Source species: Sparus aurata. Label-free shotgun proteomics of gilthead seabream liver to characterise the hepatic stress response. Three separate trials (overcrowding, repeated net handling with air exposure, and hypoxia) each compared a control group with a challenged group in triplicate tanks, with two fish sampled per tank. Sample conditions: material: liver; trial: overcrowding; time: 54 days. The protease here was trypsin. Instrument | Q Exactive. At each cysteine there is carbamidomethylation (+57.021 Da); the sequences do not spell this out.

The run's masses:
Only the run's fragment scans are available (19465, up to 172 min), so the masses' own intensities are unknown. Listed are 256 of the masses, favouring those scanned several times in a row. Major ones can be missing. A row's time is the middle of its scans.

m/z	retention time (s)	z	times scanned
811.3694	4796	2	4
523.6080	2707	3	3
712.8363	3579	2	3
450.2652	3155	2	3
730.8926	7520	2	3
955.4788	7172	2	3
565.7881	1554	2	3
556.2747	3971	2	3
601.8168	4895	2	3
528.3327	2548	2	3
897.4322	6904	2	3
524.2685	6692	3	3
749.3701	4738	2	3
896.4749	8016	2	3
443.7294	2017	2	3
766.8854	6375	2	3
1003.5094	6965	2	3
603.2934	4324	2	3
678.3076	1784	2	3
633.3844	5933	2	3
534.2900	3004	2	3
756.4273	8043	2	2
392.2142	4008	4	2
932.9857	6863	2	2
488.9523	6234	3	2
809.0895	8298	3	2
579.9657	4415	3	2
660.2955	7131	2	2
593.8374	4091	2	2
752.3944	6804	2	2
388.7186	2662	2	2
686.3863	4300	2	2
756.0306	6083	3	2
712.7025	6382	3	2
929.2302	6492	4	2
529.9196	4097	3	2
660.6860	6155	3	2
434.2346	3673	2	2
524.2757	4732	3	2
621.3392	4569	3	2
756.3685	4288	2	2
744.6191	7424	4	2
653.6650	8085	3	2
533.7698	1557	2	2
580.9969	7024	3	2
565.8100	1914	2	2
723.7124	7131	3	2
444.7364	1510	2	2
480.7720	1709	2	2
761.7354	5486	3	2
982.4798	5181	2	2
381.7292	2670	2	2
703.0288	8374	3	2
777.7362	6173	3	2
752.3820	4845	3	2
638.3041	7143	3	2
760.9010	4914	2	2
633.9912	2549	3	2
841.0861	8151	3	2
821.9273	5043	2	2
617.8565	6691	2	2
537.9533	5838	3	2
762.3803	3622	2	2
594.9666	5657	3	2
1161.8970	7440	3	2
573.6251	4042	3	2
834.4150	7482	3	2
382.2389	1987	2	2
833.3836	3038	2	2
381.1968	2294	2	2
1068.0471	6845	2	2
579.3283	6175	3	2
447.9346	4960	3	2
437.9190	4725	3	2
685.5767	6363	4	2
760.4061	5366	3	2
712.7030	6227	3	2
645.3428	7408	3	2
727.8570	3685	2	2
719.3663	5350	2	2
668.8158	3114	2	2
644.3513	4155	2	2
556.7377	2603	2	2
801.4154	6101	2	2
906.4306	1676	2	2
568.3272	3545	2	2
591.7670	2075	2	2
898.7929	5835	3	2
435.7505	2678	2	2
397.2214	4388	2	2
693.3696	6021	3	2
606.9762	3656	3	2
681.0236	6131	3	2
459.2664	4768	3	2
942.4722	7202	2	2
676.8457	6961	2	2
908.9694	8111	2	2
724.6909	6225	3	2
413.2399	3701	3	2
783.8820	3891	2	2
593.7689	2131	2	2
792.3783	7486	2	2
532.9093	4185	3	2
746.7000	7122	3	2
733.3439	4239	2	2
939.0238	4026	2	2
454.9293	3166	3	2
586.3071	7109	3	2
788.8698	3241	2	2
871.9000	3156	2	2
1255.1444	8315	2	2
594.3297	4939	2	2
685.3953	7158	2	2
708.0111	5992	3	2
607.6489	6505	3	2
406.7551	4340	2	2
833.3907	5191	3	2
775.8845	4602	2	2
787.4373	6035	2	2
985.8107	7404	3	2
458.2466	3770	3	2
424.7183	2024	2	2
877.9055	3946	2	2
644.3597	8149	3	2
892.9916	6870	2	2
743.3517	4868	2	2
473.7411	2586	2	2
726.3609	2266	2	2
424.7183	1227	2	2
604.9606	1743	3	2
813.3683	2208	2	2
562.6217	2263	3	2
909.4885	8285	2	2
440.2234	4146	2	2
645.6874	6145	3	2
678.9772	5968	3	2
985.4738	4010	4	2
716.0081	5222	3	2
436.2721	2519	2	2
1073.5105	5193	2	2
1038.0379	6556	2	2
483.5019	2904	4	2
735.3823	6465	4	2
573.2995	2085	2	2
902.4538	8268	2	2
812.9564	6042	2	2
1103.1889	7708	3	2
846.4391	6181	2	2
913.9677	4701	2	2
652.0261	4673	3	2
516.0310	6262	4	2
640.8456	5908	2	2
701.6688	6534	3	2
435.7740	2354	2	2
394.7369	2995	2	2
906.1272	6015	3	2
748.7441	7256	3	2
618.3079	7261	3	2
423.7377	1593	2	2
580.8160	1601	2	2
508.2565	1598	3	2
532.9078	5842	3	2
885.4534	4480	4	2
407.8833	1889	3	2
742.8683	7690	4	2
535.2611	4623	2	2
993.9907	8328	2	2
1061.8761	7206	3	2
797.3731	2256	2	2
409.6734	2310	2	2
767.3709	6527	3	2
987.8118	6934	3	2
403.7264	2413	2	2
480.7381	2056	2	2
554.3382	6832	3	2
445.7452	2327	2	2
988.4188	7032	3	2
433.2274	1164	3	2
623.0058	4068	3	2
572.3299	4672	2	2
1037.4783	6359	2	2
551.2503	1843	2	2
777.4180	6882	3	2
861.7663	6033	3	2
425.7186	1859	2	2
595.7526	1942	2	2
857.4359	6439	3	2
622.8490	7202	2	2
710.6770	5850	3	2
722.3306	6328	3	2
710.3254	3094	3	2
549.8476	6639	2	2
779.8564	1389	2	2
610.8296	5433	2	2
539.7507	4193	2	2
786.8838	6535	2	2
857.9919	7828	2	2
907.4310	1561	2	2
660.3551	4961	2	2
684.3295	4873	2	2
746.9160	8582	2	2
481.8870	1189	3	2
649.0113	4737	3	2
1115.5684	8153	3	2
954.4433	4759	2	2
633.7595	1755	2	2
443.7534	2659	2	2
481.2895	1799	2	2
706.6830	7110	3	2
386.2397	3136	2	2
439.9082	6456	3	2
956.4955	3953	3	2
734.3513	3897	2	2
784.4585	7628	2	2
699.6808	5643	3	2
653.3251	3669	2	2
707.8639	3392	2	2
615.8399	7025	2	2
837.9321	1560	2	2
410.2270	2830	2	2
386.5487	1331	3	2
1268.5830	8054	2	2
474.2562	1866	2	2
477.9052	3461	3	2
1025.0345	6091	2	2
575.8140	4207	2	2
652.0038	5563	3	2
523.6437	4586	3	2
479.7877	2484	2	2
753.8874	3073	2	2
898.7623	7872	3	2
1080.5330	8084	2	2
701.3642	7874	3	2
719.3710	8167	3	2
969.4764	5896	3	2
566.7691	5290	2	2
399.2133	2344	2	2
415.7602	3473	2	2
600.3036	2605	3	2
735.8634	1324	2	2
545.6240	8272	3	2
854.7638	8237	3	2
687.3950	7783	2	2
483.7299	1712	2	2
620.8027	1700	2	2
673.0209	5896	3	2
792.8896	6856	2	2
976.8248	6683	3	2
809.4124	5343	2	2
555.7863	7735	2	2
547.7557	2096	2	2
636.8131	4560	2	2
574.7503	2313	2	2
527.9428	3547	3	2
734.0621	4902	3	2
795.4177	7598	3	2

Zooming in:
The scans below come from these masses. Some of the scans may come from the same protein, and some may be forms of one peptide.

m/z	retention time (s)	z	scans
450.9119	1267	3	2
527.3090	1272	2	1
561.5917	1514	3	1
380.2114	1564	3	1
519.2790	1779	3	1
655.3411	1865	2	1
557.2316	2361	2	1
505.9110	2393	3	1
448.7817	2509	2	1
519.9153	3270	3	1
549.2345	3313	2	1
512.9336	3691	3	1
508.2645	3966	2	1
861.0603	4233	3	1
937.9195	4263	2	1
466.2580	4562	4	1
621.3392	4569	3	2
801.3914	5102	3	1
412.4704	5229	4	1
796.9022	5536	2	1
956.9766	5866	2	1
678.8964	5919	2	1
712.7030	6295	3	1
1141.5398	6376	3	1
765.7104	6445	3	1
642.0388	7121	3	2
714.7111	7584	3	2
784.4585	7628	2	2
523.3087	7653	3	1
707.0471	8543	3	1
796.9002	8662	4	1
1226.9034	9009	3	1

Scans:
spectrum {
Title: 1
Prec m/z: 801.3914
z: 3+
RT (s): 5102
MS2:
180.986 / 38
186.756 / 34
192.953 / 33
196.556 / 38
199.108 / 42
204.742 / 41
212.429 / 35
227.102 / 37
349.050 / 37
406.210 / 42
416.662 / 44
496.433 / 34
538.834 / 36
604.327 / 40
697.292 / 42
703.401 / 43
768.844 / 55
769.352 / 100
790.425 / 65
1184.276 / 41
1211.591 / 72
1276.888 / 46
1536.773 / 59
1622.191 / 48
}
Candidate: GLPEGFEHPNIGSNYSVQTVEK
Estimated probability: 60%
Alternative assignments: -
Protein: Sulfide:quinone oxidoreductase, mitochondrial (SQOR, A0A671WFM8), if the peptide is right
Explained peaks:
604.327: y5
703.401: y6
790.425: y7
1211.591: y11

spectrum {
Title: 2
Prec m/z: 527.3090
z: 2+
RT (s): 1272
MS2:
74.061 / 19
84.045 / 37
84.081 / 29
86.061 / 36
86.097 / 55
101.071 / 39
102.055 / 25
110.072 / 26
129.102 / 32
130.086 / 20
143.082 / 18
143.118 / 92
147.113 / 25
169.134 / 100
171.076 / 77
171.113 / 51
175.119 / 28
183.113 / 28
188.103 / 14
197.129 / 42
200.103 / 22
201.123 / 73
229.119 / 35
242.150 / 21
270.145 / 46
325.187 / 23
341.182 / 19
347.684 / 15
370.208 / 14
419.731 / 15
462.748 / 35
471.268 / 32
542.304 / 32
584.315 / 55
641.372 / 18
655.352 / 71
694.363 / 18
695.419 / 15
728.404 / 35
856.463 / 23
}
Candidate: AVSTALQHVK
Estimated probability: 90%
Alternative assignments: -
Protein: MICOS complex subunit MIC60 (IMMT, A0A671VUM2)
Explained peaks:
74.061: T immonium
84.045: Q-NH3 immonium
84.081: K-NH3 immonium
86.097: L/I immonium
101.071: Q immonium
110.072: H immonium
129.102: y1-H2O
130.086: y1-NH3
143.118: a2
147.113: y1
171.113: b2
341.182: b4-H2O
695.419: y6

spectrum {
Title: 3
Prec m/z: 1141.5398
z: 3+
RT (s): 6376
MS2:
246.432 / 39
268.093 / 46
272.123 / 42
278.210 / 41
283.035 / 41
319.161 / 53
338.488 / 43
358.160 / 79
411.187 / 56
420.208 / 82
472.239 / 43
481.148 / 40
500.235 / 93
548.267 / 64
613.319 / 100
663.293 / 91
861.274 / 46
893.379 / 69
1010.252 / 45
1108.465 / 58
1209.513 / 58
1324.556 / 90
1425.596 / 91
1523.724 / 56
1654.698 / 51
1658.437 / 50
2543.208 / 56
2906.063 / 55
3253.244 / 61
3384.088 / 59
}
Candidate: EVEAAIVELKPETMLDTQTDTNTTEDQTDGK
Estimated probability: 90%
Alternative assignments: -
Protein: GTPase activating protein (SH3 domain) binding protein 1 (G3BP1, A0A671US19)
Explained peaks:
272.123: int(EAA)
319.161: y3
358.160: b3
411.187: b4-H2O
420.208: y4
472.239: a5
500.235: b5
548.267: y5
613.319: b6
663.293: y6
893.379: y8
1108.465: y10
1209.513: y11
1324.556: y12
1425.596: y13
1654.698: y15

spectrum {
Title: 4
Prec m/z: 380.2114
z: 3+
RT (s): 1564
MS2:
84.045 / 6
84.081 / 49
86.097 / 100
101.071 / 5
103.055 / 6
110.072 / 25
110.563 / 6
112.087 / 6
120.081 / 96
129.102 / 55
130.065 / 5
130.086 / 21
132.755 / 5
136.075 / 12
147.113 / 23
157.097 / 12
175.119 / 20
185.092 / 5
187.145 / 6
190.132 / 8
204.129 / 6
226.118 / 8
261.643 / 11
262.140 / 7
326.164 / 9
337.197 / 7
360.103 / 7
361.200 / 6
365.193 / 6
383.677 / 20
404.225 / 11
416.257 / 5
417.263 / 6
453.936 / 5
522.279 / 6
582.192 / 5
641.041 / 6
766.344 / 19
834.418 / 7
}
Candidate: RLHDEDLLK
Estimated probability: 99%
Alternative assignments: -
Protein: Bifunctional UDP-N-acetylglucosamine 2-epimerase/N-acetylmannosamine kinase (GNE, A0A671UWQ2)
Explained peaks:
84.045: E-H2O immonium
84.081: K-NH3 immonium
86.097: L/I immonium
110.072: H immonium
112.087: R-NH3 immonium
129.102: y1-H2O
130.086: y1-NH3
147.113: y1
187.145: y3²⁺
204.129: b3²⁺
261.643: b4²⁺
326.164: b5²⁺
360.103: int(DED)
383.677: b6²⁺
522.279: b4
766.344: b6

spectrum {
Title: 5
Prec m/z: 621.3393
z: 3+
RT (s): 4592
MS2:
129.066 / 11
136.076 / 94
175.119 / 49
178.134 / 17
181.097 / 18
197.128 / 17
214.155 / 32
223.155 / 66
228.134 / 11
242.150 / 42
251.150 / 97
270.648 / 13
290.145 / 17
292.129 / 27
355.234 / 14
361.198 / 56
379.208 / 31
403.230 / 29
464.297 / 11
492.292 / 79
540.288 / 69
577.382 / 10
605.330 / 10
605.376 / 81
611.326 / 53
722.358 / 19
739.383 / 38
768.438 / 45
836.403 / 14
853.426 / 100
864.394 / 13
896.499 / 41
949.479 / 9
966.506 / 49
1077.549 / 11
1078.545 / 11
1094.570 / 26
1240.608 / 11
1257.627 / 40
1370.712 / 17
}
Candidate: HLQIIYQINQAHLDR
Estimated probability: 99%
Alternative assignments: -
Protein: Alpha-1,4 glucan phosphorylase (PYGL, A0A671WEA0)
Explained peaks:
136.076: Y immonium
175.119: y1
214.155: int(LQ-CO)
223.155: a2
228.134: int(IN)
242.150: int(LQ)
251.150: b2
270.648: y4²⁺
290.145: y2
292.129: int(YQ)
355.234: int(LQI)
361.198: b3-H2O
379.208: b3
403.230: y3
464.297: a4
492.292: b4
540.288: y4
577.382: a5
605.376: b5
611.326: y5
722.358: y6-NH3
739.383: y6
768.438: b6
836.403: y7-NH3
853.426: y7
896.499: b7
949.479: y8-NH3
966.506: y8
1077.549: y9-NH3
1078.545: y9-NH3 isotope
1094.570: y9
1240.608: y10-NH3
1257.627: y10
1370.712: y11

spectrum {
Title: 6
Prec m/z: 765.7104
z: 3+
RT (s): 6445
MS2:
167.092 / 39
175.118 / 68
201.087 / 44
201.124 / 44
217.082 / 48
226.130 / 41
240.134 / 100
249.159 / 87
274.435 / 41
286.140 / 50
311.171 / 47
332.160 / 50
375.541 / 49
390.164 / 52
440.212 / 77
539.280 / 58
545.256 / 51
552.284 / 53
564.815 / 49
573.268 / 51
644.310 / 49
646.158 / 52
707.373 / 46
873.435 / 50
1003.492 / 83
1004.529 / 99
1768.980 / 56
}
Candidate: not identified

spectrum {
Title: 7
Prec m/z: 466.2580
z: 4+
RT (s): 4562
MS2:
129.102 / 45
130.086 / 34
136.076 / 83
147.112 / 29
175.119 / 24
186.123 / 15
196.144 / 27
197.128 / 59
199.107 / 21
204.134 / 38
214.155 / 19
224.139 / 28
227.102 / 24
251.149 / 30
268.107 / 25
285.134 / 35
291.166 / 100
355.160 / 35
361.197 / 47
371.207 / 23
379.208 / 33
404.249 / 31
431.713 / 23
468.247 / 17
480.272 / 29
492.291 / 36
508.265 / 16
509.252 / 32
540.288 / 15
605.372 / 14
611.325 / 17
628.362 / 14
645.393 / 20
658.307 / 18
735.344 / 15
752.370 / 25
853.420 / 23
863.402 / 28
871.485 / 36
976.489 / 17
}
The same neutral mass as scan 5, at another charge and at about the same time. Shared peaks include that scan's b2, b3, b4, b5, y1, y4, y5 and y7.
Candidate: HLQIIYQINQAHLDR
Estimated probability: 99%
Alternative assignments: -
Protein: Alpha-1,4 glucan phosphorylase (PYGL, A0A671WEA0)
Explained peaks:
136.076: Y immonium
175.119: y1
251.149: b2
361.197: b3-H2O
379.208: b3
492.291: b4
540.288: y4
605.372: b5
611.325: y5
853.420: y7

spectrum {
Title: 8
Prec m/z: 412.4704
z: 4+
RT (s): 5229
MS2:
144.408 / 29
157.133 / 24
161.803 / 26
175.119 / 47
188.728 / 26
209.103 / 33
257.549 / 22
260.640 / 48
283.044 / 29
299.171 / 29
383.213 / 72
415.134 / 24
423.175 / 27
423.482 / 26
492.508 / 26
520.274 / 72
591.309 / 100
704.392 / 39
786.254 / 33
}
Candidate: LSTDDLNALIAHAHR
Estimated probability: 90%
Alternative assignments: -
Protein: MICOS complex subunit MIC60 (IMMT, A0A671VUM2)
Explained peaks:
175.119: y1
209.103: int(AH)
260.640: y4²⁺
299.171: int(LNA)
383.213: y3
520.274: y4
591.309: y5
704.392: y6

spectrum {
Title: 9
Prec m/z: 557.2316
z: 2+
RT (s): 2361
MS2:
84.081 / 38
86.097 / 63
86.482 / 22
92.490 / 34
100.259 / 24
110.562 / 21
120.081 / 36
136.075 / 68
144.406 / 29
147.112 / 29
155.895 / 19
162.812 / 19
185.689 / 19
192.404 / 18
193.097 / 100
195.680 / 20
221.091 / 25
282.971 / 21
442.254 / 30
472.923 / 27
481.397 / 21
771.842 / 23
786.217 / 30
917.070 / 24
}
Candidate: GYDAM[+15.9949]SYYK
Estimated probability: 90%
Alternative assignments: -
Protein: Alpha-1,4 glucan phosphorylase (PYGL, A0A671WEA0)
Explained peaks:
84.081: K-NH3 immonium
136.075: Y immonium
147.112: y1
193.097: a2
221.091: b2

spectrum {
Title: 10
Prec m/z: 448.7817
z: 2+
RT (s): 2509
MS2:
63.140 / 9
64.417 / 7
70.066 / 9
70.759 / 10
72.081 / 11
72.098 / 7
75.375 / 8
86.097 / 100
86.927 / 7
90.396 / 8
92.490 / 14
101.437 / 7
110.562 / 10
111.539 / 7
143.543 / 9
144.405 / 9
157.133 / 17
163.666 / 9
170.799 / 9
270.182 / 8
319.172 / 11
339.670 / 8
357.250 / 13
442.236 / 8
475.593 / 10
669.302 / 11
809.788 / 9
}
Candidate: LVGGVNLPK
Estimated probability: 85%
Alternative assignments: -
Protein: non-specific serine/threonine protein kinase (ATM, A0A671YFA9)
Explained peaks:
70.066: P immonium
72.081: V immonium
86.097: L/I immonium
270.182: b3
357.250: y3

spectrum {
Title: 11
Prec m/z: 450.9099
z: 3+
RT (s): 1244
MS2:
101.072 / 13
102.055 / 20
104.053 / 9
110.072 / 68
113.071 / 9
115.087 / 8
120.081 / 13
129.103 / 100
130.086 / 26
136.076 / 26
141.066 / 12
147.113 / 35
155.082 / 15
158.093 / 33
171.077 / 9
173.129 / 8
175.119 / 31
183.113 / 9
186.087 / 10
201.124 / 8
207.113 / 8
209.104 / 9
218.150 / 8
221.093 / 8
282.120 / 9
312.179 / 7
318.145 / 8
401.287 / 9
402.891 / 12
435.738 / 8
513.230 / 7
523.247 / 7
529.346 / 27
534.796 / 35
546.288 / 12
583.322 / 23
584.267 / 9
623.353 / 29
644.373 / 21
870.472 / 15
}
Candidate: NAPPGYKPGPPGAK
Estimated probability: 90%
Alternative assignments: -
Protein: Spliceosome associated factor 3, U4/U6 recycling protein (SART3, A0A671X2E6)
Explained peaks:
129.103: y1-H2O
130.086: y1-NH3
136.076: Y immonium
147.113: y1
158.093: a2
186.087: b2
201.124: y2-NH3
218.150: y2
312.179: y7²⁺
318.145: int(PGY)
534.796: y11²⁺
583.322: y12²⁺
623.353: y7

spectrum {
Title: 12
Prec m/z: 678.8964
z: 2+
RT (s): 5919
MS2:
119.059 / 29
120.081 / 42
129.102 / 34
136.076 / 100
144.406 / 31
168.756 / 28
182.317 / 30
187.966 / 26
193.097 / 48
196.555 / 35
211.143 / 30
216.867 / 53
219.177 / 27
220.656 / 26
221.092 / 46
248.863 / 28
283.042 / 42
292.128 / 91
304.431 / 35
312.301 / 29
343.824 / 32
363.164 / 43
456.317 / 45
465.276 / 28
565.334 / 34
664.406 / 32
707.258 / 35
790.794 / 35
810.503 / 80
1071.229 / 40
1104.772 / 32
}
Candidate: GYAIAAPLGSPLVK
Estimated probability: 90%
Alternative assignments: -
Protein: Glutamate receptor (si:ch211-251b21.1, A0A671XX64)
Explained peaks:
129.102: y1-H2O
136.076: Y immonium
193.097: a2
221.092: b2
292.128: b3
456.317: y4
565.334: int(PLGSPL)
810.503: y8

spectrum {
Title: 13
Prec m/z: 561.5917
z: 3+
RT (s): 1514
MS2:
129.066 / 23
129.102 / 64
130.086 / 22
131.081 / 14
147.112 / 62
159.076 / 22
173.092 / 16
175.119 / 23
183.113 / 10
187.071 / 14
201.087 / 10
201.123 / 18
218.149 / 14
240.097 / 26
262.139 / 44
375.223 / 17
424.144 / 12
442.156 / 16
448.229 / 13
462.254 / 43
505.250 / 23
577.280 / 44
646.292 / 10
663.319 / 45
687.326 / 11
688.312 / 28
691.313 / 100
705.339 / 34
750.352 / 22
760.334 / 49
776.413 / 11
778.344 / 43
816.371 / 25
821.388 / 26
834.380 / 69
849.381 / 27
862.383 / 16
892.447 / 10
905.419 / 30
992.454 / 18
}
Candidate: RFGSGGESAEQDSLDK
Estimated probability: 99%
Alternative assignments: -
Protein: Glutamate receptor (si:ch211-251b21.1, A0A671XX64)
Explained peaks:
129.102: y1-H2O
130.086: y1-NH3
131.081: int(SA-CO)
147.112: y1
159.076: int(SA)
173.092: int(AE-CO)
183.113: int(SL-H2O)
187.071: int(GE)
201.087: int(AE)
201.123: int(SL)
262.139: y2
375.223: y3
448.229: b4
462.254: y4
505.250: b5
577.280: y5
663.319: a7
687.326: y6-H2O
688.312: y6-NH3
691.313: b7
705.339: y6
750.352: a8
760.334: b8-H2O
778.344: b8
816.371: y7-H2O
821.388: a9
834.380: y7
849.381: b9
905.419: y8
992.454: y9

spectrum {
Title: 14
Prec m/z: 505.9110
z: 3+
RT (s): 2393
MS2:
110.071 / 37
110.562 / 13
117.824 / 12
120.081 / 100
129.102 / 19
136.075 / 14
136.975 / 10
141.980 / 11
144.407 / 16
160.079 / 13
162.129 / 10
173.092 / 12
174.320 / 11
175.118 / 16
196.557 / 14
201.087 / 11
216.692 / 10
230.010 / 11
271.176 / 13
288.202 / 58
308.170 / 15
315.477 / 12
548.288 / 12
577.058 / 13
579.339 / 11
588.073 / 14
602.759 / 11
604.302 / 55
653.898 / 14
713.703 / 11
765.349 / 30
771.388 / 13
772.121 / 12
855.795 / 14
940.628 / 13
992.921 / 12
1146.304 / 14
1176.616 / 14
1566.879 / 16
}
Candidate: VAHENVDFGGSDIR
Estimated probability: 90%
Alternative assignments: -
Protein: Apple domain-containing protein (LOC115578350, A0A671U235)
Explained peaks:
110.071: H immonium
120.081: F immonium
175.118: y1
271.176: y2-NH3
288.202: y2
308.170: b3
604.302: y6
765.349: b7

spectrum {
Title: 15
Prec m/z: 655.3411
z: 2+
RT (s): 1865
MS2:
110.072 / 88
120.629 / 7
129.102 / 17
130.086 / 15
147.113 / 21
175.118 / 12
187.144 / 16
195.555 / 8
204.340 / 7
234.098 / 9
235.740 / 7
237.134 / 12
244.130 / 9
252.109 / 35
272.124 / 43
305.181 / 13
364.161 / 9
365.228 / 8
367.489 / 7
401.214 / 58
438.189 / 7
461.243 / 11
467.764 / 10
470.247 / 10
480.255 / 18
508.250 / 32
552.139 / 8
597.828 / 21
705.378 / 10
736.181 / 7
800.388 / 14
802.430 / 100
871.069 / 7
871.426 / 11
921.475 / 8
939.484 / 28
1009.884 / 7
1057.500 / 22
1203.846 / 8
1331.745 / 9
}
Candidate: DGVVHPSLAESAK
Estimated probability: 99%
Alternative assignments: -
Protein: Complex I assembly factor ACAD9, mitochondrial (ACAD9, A0A671WD65)
Explained peaks:
110.072: H immonium
129.102: y1-H2O
130.086: y1-NH3
147.113: y1
237.134: int(VH)
244.130: a3
272.124: b3
305.181: y3
461.243: y9-H2O²⁺
470.247: y9²⁺
480.255: a5
508.250: b5
597.828: y12²⁺
705.378: y7
802.430: y8
921.475: y9-H2O
939.484: y9
Probably mixed in: GGHWANAVDPER (2+), giving y1 175.118, b3 252.109, y3 401.214, b4 438.189, y7 800.388, y8 871.426, y9 1057.500

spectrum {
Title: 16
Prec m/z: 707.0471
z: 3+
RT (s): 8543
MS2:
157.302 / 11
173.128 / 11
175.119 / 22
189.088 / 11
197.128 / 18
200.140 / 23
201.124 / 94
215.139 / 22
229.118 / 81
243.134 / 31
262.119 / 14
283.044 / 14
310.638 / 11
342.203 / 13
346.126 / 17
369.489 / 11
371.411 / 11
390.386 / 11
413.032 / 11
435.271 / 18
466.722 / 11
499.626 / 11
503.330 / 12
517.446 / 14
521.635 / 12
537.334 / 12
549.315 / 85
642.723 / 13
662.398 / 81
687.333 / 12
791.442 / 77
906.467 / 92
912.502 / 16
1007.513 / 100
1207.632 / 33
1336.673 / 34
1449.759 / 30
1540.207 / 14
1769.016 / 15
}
Candidate: VELEAKLESLTDEINFLR
Estimated probability: 99%
Alternative assignments: -
Protein: Cytoskeletal type II keratin 8 (A0A1S6JYS2)
Explained peaks:
175.119: y1
197.128: int(LT-H2O)
200.140: int(AK)
201.124: a2
215.139: int(LT)
229.118: b2
243.134: int(EL)
262.119: int(NF)
342.203: b3
346.126: int(TDE)
435.271: y3
549.315: y4
662.398: y5
791.442: y6
906.467: y7
912.502: b8
1007.513: y8
1207.632: y10
1336.673: y11
1449.759: y12

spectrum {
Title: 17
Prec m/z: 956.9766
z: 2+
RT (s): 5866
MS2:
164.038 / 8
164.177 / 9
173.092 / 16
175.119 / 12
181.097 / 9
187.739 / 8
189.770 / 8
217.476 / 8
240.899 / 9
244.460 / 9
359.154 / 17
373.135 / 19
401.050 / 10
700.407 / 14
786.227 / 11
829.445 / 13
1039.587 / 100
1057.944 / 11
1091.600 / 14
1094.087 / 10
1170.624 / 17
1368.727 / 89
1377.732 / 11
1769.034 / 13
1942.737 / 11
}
Candidate: TADADAPTMPLEGAVQAVR
Estimated probability: 90%
Alternative assignments: -
Protein: MICOS complex subunit MIC60 (IMMT, A0A671VUM2)
Explained peaks:
173.092: b2
175.119: y1
359.154: b4
373.135: int(ADAD)
700.407: y7
829.445: y8
1039.587: y10
1170.624: y11
1368.727: y13

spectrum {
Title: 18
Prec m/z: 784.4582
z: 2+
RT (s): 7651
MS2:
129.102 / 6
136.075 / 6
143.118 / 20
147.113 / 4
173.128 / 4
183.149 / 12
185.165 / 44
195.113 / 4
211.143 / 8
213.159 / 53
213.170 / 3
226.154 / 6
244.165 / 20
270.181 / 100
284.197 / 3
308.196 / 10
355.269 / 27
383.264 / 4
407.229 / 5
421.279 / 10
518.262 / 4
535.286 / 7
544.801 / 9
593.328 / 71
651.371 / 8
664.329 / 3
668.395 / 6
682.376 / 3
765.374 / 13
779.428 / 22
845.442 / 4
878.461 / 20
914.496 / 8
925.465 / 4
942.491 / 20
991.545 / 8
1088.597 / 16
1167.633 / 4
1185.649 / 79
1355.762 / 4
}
Candidate: VLGIPPILTEQYPK
Estimated probability: 99%
Alternative assignments: -
Protein: Isochorismatase domain containing 2 (ISOC2, A0A671W7Y1)
Explained peaks:
129.102: y1-H2O
136.075: Y immonium
147.113: y1
183.149: int(IP-CO)
185.165: a2
195.113: int(PP)
211.143: int(IP)
213.159: b2
226.154: y2-H2O
244.165: y2
270.181: b3
284.197: int(LGI)
308.196: int(IPP)
355.269: a4
383.264: b4
407.229: y3
421.279: int(IPPI)
518.262: y4-NH3
535.286: y4
544.801: y9²⁺
593.328: y10²⁺
651.371: int(PPILTE)
664.329: y5
682.376: int(PILTEQ)
765.374: y6
878.461: y7
991.545: y8
1088.597: y9
1167.633: y10-H2O
1185.649: y10
1355.762: y12

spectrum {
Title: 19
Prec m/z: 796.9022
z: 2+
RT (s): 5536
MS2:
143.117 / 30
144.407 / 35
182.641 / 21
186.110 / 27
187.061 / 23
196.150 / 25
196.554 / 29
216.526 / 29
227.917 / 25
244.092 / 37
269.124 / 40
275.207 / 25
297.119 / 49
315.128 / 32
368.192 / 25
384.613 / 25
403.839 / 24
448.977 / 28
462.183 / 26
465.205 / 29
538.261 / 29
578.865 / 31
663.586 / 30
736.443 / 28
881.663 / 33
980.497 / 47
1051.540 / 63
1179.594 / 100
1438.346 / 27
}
Candidate: ENAVQATELVSFER
Estimated probability: 90%
Alternative assignments: -
Protein: C1q domain-containing protein (A0A671U0U7)
Explained peaks:
244.092: b2
297.119: b3-H2O
315.128: b3
538.261: y4
980.497: y8
1051.540: y9
1179.594: y10

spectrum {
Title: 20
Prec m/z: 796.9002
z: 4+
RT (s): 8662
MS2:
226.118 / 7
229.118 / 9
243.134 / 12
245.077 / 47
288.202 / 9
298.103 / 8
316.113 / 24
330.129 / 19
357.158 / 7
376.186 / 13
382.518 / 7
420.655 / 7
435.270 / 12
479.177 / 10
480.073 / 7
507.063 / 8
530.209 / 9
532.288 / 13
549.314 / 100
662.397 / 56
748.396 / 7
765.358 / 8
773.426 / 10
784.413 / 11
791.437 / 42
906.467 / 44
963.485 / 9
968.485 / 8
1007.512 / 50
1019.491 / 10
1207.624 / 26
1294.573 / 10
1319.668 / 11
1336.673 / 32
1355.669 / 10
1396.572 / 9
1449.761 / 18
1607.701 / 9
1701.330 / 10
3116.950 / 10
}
Against scan 16, the neutral mass is about 1065.45 Da heavier. The peaks in common include scan 16's y4, y5, y6, y7, y8, y10, y11 and y12.
Candidate: DVDEAYMNKVELEAKLESLTDEINFLR
Estimated probability: 99%
Alternative assignments: -
Protein: Cytoskeletal type II keratin 8 (A0A1S6JYS2)
Explained peaks:
229.118: int(VE)
243.134: int(EL)
245.077: int(DE)
288.202: y2
298.103: int(DEA-H2O)
316.113: int(DEA)
330.129: b3
435.270: y3
479.177: int(DEAY)
530.209: b5
532.288: y4-NH3
549.314: y4
662.397: y5
773.426: y6-H2O
791.437: y6
906.467: y7
1007.512: y8
1207.624: y10
1336.673: y11
1449.761: y12

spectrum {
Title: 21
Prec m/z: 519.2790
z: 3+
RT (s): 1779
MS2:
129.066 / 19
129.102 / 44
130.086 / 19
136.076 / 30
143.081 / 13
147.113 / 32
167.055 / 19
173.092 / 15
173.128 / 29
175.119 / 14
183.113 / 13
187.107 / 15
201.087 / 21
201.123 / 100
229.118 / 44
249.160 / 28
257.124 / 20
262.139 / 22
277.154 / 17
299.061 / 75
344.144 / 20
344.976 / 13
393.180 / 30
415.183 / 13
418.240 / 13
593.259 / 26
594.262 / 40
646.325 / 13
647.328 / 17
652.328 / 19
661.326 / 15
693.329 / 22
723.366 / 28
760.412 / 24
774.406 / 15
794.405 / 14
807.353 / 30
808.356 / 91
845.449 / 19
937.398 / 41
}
Candidate: AGQVVQQALQDDRK
Estimated probability: 90%
Alternative assignments: -
Protein: Inositol-1-monophosphatase (IMPA1, A0A671Z4X4)
Explained peaks:
129.066: b2
129.102: y1-H2O
130.086: y1-NH3
147.113: y1
257.124: b3
418.240: y3
661.326: y5
774.406: y6
845.449: y7
Probably mixed in: VEDVAEMDK (2+), giving b2 229.118, y2 262.139, b3 344.144, y3 393.180, y5 593.259, y7 807.353

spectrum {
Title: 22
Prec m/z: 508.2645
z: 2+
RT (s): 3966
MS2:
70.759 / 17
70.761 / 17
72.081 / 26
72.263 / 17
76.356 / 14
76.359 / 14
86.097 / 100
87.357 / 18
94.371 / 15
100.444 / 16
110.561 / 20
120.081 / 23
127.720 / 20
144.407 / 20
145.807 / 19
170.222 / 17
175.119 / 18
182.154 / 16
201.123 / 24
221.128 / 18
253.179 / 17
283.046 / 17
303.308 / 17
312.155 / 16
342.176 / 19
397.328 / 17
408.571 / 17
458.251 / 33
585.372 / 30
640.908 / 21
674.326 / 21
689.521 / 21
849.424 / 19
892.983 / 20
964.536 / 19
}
Candidate: not identified

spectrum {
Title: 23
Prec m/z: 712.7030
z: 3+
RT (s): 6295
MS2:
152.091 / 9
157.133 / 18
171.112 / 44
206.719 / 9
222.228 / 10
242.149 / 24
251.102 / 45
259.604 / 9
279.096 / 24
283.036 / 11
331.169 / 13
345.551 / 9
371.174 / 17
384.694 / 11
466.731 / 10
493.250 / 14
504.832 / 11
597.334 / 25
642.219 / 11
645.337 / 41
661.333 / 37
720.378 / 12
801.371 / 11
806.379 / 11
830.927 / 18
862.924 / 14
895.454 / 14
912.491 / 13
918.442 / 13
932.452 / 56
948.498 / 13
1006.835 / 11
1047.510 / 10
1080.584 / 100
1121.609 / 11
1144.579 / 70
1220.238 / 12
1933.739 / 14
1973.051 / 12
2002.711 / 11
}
Candidate: VAIQLNDTHPAMAIPELM[+15.9949]R
Estimated probability: 75%
Alternative assignments: VAIQLNDTHPAM[+15.9949]AIPELMR [15%]
Protein: Alpha-1,4 glucan phosphorylase (PYGL, A0A671WEA0)
Explained peaks (best match):
171.112: b2
331.169: y5²⁺
371.174: int(PAMA)
597.334: y5-CH4SO
661.333: y5
806.379: y14²⁺
830.927: y15-CH4SO²⁺
862.924: y15²⁺
912.491: y8-CH4SO
918.442: y16-NH3²⁺
1080.584: y10-CH4SO
1144.579: y10

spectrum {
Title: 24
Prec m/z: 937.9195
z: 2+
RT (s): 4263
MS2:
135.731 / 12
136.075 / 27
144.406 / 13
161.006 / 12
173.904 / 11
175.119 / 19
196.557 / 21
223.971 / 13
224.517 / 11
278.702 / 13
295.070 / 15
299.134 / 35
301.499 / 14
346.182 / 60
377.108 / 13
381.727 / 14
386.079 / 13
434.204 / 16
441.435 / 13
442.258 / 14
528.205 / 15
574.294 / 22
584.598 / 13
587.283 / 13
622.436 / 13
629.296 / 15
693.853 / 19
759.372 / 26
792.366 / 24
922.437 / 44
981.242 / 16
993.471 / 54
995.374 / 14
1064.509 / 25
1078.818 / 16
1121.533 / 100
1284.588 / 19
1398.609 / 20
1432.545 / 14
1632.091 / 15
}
Candidate: YEPSNYGAAYNAIDGNR
Estimated probability: 99%
Alternative assignments: -
Protein: F-lectin (A0A190KRF1)
Explained peaks:
136.075: Y immonium
175.119: y1
299.134: int(PSN)
346.182: y3
574.294: y5
759.372: y7
922.437: y8
993.471: y9
1064.509: y10
1121.533: y11
1284.588: y12

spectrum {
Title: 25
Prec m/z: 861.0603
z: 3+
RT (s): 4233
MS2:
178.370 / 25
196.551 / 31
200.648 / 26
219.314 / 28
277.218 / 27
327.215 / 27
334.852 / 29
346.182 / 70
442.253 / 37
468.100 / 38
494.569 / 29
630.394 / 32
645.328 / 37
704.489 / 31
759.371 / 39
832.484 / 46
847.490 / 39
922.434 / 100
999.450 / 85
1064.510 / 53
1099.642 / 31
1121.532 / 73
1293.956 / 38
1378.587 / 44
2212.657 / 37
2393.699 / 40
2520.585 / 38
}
Relative to scan 24, this peptide measures about 706.33 Da heavier. Shared peaks include scan 24's y3, y7, y8, y10 and y11.
Candidate: ATQSYRYEPSNYGAAYNAIDGNR
Estimated probability: 90%
Alternative assignments: -
Protein: F-lectin (A0A190KRF1)
Explained peaks:
346.182: y3
645.328: y6
759.371: y7
922.434: y8
999.450: b8
1064.510: y10
1121.532: y11

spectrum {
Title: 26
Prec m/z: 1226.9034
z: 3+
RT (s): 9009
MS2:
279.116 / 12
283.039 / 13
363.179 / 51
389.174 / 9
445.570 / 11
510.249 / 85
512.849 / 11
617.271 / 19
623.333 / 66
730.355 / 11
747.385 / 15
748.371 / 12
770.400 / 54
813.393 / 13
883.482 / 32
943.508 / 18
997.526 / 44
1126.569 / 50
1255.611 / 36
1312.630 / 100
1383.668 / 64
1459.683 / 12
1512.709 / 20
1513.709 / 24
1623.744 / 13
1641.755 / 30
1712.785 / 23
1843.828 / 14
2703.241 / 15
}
Candidate: FMLNGALTIGTMDGANVEMAEEAGEENLFIFGMR
Estimated probability: 90%
Alternative assignments: -
Protein: Alpha-1,4 glucan phosphorylase (PYGL, A0A671WEA0)
Explained peaks:
279.116: b2
363.179: y3
510.249: y4
617.271: b6-NH3
623.333: y5
730.355: b7-NH3
747.385: b7
770.400: y6
883.482: y7
943.508: b9-H2O
997.526: y8
1126.569: y9
1255.611: y10
1312.630: y11
1383.668: y12
1512.709: y13
1513.709: y13 isotope
1623.744: y14-H2O
1641.755: y14
1712.785: y15
1843.828: y16

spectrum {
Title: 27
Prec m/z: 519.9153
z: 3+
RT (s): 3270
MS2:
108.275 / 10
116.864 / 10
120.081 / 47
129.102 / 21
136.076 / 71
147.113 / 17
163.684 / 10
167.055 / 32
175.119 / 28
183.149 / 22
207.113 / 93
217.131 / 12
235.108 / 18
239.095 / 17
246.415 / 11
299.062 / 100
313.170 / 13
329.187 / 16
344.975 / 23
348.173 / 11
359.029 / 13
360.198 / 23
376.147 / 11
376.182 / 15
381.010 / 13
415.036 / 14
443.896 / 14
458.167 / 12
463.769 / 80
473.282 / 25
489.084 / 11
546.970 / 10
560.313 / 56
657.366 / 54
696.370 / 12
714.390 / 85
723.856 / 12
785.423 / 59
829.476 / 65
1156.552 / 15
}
Candidate: SFSSNSYAGPSINAR
Estimated probability: 99%
Alternative assignments: -
Protein: Cytoskeletal type II keratin 8 (A0A1S6JYS2)
Explained peaks:
120.081: F immonium
136.076: Y immonium
175.119: y1
207.113: a2
235.108: b2
329.187: y6²⁺
360.198: y3
376.147: int(SSNS)
473.282: y4
560.313: y5
657.366: y6
714.390: y7
785.423: y8

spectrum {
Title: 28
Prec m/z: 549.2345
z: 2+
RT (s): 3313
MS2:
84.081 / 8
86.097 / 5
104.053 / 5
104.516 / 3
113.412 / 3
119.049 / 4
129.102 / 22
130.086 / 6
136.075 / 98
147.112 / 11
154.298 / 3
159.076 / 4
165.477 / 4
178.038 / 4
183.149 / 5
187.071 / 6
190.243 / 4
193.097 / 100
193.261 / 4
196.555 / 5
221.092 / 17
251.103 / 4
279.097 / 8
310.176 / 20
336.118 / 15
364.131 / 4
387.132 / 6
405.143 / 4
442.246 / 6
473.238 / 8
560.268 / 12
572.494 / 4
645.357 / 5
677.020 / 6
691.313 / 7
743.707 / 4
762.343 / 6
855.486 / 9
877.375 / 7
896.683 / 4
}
Candidate: GYDAMSYYK
Estimated probability: 99%
Alternative assignments: -
Protein: Alpha-1,4 glucan phosphorylase (PYGL, A0A671WEA0)
Explained peaks:
84.081: K-NH3 immonium
104.053: M immonium
129.102: y1-H2O
130.086: y1-NH3
136.075: Y immonium
147.112: y1
159.076: int(DA-CO)
187.071: int(DA)
193.097: a2
221.092: b2
251.103: int(SY)
279.097: int(YD)
310.176: y2
336.118: b3
405.143: int(DAMS)
473.238: y3
560.268: y4
691.313: y5
762.343: y6
877.375: y7

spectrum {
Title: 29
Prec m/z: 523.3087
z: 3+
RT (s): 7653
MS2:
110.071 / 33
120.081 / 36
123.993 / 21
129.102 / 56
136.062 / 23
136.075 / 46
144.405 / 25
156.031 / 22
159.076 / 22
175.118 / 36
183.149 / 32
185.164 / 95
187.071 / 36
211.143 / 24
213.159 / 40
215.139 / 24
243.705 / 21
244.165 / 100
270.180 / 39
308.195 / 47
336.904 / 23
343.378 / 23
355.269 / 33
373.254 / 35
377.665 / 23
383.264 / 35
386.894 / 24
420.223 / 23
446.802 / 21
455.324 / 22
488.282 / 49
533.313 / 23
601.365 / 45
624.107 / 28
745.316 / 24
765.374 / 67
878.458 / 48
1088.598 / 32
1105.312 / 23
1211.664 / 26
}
The same neutral mass as scan 18, in a different charge state and at about the same time. Shared peaks include that scan's b2, b3, b4, y2, y6, y7 and y9.
Candidate: VLGIPPILTEQYPK
Estimated probability: 99%
Alternative assignments: -
Protein: Isochorismatase domain containing 2 (ISOC2, A0A671W7Y1)
Explained peaks:
129.102: y1-H2O
136.075: Y immonium
185.164: a2
213.159: b2
244.165: y2
270.180: b3
308.195: int(IPP)
355.269: a4
383.264: b4
765.374: y6
878.458: y7
1088.598: y9

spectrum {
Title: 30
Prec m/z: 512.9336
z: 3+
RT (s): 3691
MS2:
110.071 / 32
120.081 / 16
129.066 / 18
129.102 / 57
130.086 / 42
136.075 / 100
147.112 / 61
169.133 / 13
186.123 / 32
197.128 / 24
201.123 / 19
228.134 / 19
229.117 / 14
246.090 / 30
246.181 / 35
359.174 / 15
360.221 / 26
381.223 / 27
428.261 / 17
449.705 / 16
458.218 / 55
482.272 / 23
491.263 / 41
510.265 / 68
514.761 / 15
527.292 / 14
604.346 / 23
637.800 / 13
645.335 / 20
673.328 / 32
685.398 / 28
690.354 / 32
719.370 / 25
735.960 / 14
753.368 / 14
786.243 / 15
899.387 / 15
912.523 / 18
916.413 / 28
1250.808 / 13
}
Candidate: QIREYQDLMNVK
Estimated probability: 65%
Alternative assignments: QLREYQDLMNVK [35%]
Protein: Cytoskeletal type II keratin 8 (A0A1S6JYS2)
Explained peaks (best match):
129.102: y1-H2O
130.086: y1-NH3
136.075: Y immonium
147.112: y1
201.123: int(DL-CO)
229.117: int(DL)
246.090: int(MN)
246.181: y2
359.174: int(LMN)
360.221: y3
381.223: b3-NH3
458.218: b7-H2O²⁺
491.263: y4
510.265: b4-NH3
514.761: b8-H2O²⁺
527.292: b4
604.346: y5
673.328: b5-NH3
690.354: b5
719.370: y6
916.413: b7-NH3

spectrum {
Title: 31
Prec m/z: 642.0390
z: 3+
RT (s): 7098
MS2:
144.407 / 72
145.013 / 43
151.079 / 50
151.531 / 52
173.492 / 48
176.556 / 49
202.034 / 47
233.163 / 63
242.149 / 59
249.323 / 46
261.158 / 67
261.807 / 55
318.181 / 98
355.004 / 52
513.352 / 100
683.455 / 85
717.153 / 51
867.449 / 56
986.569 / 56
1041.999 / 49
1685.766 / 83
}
Candidate: LFGLALGPASQDAGLPIRK
Estimated probability: 60%
Alternative assignments: -
Protein: MICOS complex subunit MIC60 (IMMT, A0A671VUM2), if the peptide is right
Explained peaks:
233.163: a2
242.149: int(GLA)
261.158: b2
318.181: b3
513.352: y4
683.455: y6

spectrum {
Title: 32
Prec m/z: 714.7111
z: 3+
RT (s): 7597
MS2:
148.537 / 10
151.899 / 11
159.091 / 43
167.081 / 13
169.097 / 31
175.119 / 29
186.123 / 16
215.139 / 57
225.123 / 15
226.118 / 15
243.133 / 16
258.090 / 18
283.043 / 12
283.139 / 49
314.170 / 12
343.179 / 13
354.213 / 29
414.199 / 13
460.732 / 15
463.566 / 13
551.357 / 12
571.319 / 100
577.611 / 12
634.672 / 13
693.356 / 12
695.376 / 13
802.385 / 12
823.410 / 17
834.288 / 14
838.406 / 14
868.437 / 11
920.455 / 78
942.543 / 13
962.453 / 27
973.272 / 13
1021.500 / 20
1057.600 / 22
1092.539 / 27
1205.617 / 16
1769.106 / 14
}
Candidate: ELPANVEALLATPHDPLADR
Estimated probability: 90%
Alternative assignments: -
Protein: Major vault protein (MVP, A0A671WGR6)
Explained peaks:
169.097: int(PA)
175.119: y1
215.139: a2
225.123: b2-H2O
243.133: b2
283.139: int(PAN)
314.170: int(EAL)
414.199: int(ANVE)
460.732: y8²⁺
571.319: y5
695.376: y13²⁺
823.410: y7
920.455: y8
1021.500: y9
1092.539: y10
1205.617: y11

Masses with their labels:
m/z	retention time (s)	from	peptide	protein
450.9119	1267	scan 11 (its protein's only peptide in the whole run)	NAPPGYKPGPPGAK	SART3 (rests on one peptide)
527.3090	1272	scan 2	AVSTALQHVK	IMMT
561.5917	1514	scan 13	RFGSGGESAEQDSLDK	si:ch211-251b21.1
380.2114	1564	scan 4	RLHDEDLLK	GNE
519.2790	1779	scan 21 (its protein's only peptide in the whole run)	AGQVVQQALQDDRK	IMPA1 (rests on one peptide)
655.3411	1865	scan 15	DGVVHPSLAESAK	ACAD9
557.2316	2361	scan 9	GYDAM[+15.9949]SYYK	PYGL
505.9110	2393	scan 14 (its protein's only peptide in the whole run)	VAHENVDFGGSDIR	Apple domain-containing protein (A0A671U235) (rests on one peptide)
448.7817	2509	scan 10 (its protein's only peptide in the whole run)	LVGGVNLPK	ATM (rests on one peptide)
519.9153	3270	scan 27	SFSSNSYAGPSINAR	Cytoskeletal type II keratin 8 (A0A1S6JYS2)
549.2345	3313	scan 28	GYDAMSYYK	PYGL
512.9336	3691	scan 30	QIREYQDLMNVK (I or L uncertain)	Cytoskeletal type II keratin 8 (A0A1S6JYS2)
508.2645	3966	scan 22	unknown	-
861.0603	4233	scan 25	ATQSYRYEPSNYGAAYNAIDGNR	F-lectin (A0A190KRF1)
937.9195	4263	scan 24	YEPSNYGAAYNAIDGNR	F-lectin (A0A190KRF1)
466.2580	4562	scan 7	HLQIIYQINQAHLDR	PYGL
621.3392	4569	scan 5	HLQIIYQINQAHLDR	PYGL
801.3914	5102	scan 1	GLPEGFEHPNIGSNYSVQTVEK (uncertain)	SQOR, if the peptide is right
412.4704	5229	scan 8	LSTDDLNALIAHAHR	IMMT
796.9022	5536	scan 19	ENAVQATELVSFER	C1q domain-containing protein (A0A671U0U7)
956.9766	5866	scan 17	TADADAPTMPLEGAVQAVR	IMMT
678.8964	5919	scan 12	GYAIAAPLGSPLVK	si:ch211-251b21.1
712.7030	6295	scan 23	VAIQLNDTHPAMAIPELM[+15.9949]R (site uncertain)	PYGL
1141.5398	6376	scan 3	EVEAAIVELKPETMLDTQTDTNTTEDQTDGK	G3BP1
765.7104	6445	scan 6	unknown	-
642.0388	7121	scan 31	LFGLALGPASQDAGLPIRK (uncertain)	IMMT, if the peptide is right
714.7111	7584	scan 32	ELPANVEALLATPHDPLADR	MVP
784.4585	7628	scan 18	VLGIPPILTEQYPK	ISOC2
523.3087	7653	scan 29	VLGIPPILTEQYPK	ISOC2
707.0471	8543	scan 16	VELEAKLESLTDEINFLR	Cytoskeletal type II keratin 8 (A0A1S6JYS2)
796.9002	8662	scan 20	DVDEAYMNKVELEAKLESLTDEINFLR	Cytoskeletal type II keratin 8 (A0A1S6JYS2)
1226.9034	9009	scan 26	FMLNGALTIGTMDGANVEMAEEAGEENLFIFGMR	PYGL

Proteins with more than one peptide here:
- Scans 2, 8 and 17: 3 peptides of MICOS complex subunit MIC60 (IMMT, A0A671VUM2). These scans cover residues 399-413, 451-460 and 585-603 of its 759 residues. Scan 31 may belong here too.
- Scans 5, 7, 9, 23, 26 and 28: 4 peptides of Alpha-1,4 glucan phosphorylase (PYGL, A0A671WEA0). These scans cover residues 332-350, 398-412, 680-713 and 724-732 of its 853 residues.
- Scans 12 and 13: 2 peptides of Glutamate receptor (si:ch211-251b21.1, A0A671XX64). These scans cover residues 338-351 and 443-458 of its 461 residues.
- Scans 16, 20, 27 and 30: 4 peptides of Cytoskeletal type II keratin 8 (A0A1S6JYS2). These scans cover residues 19-33, 229-255 and 400-411 of its 540 residues.
- Scans 24 and 25: 2 peptides of F-lectin (A0A190KRF1). These scans cover residues 30-52 of its 312 residues.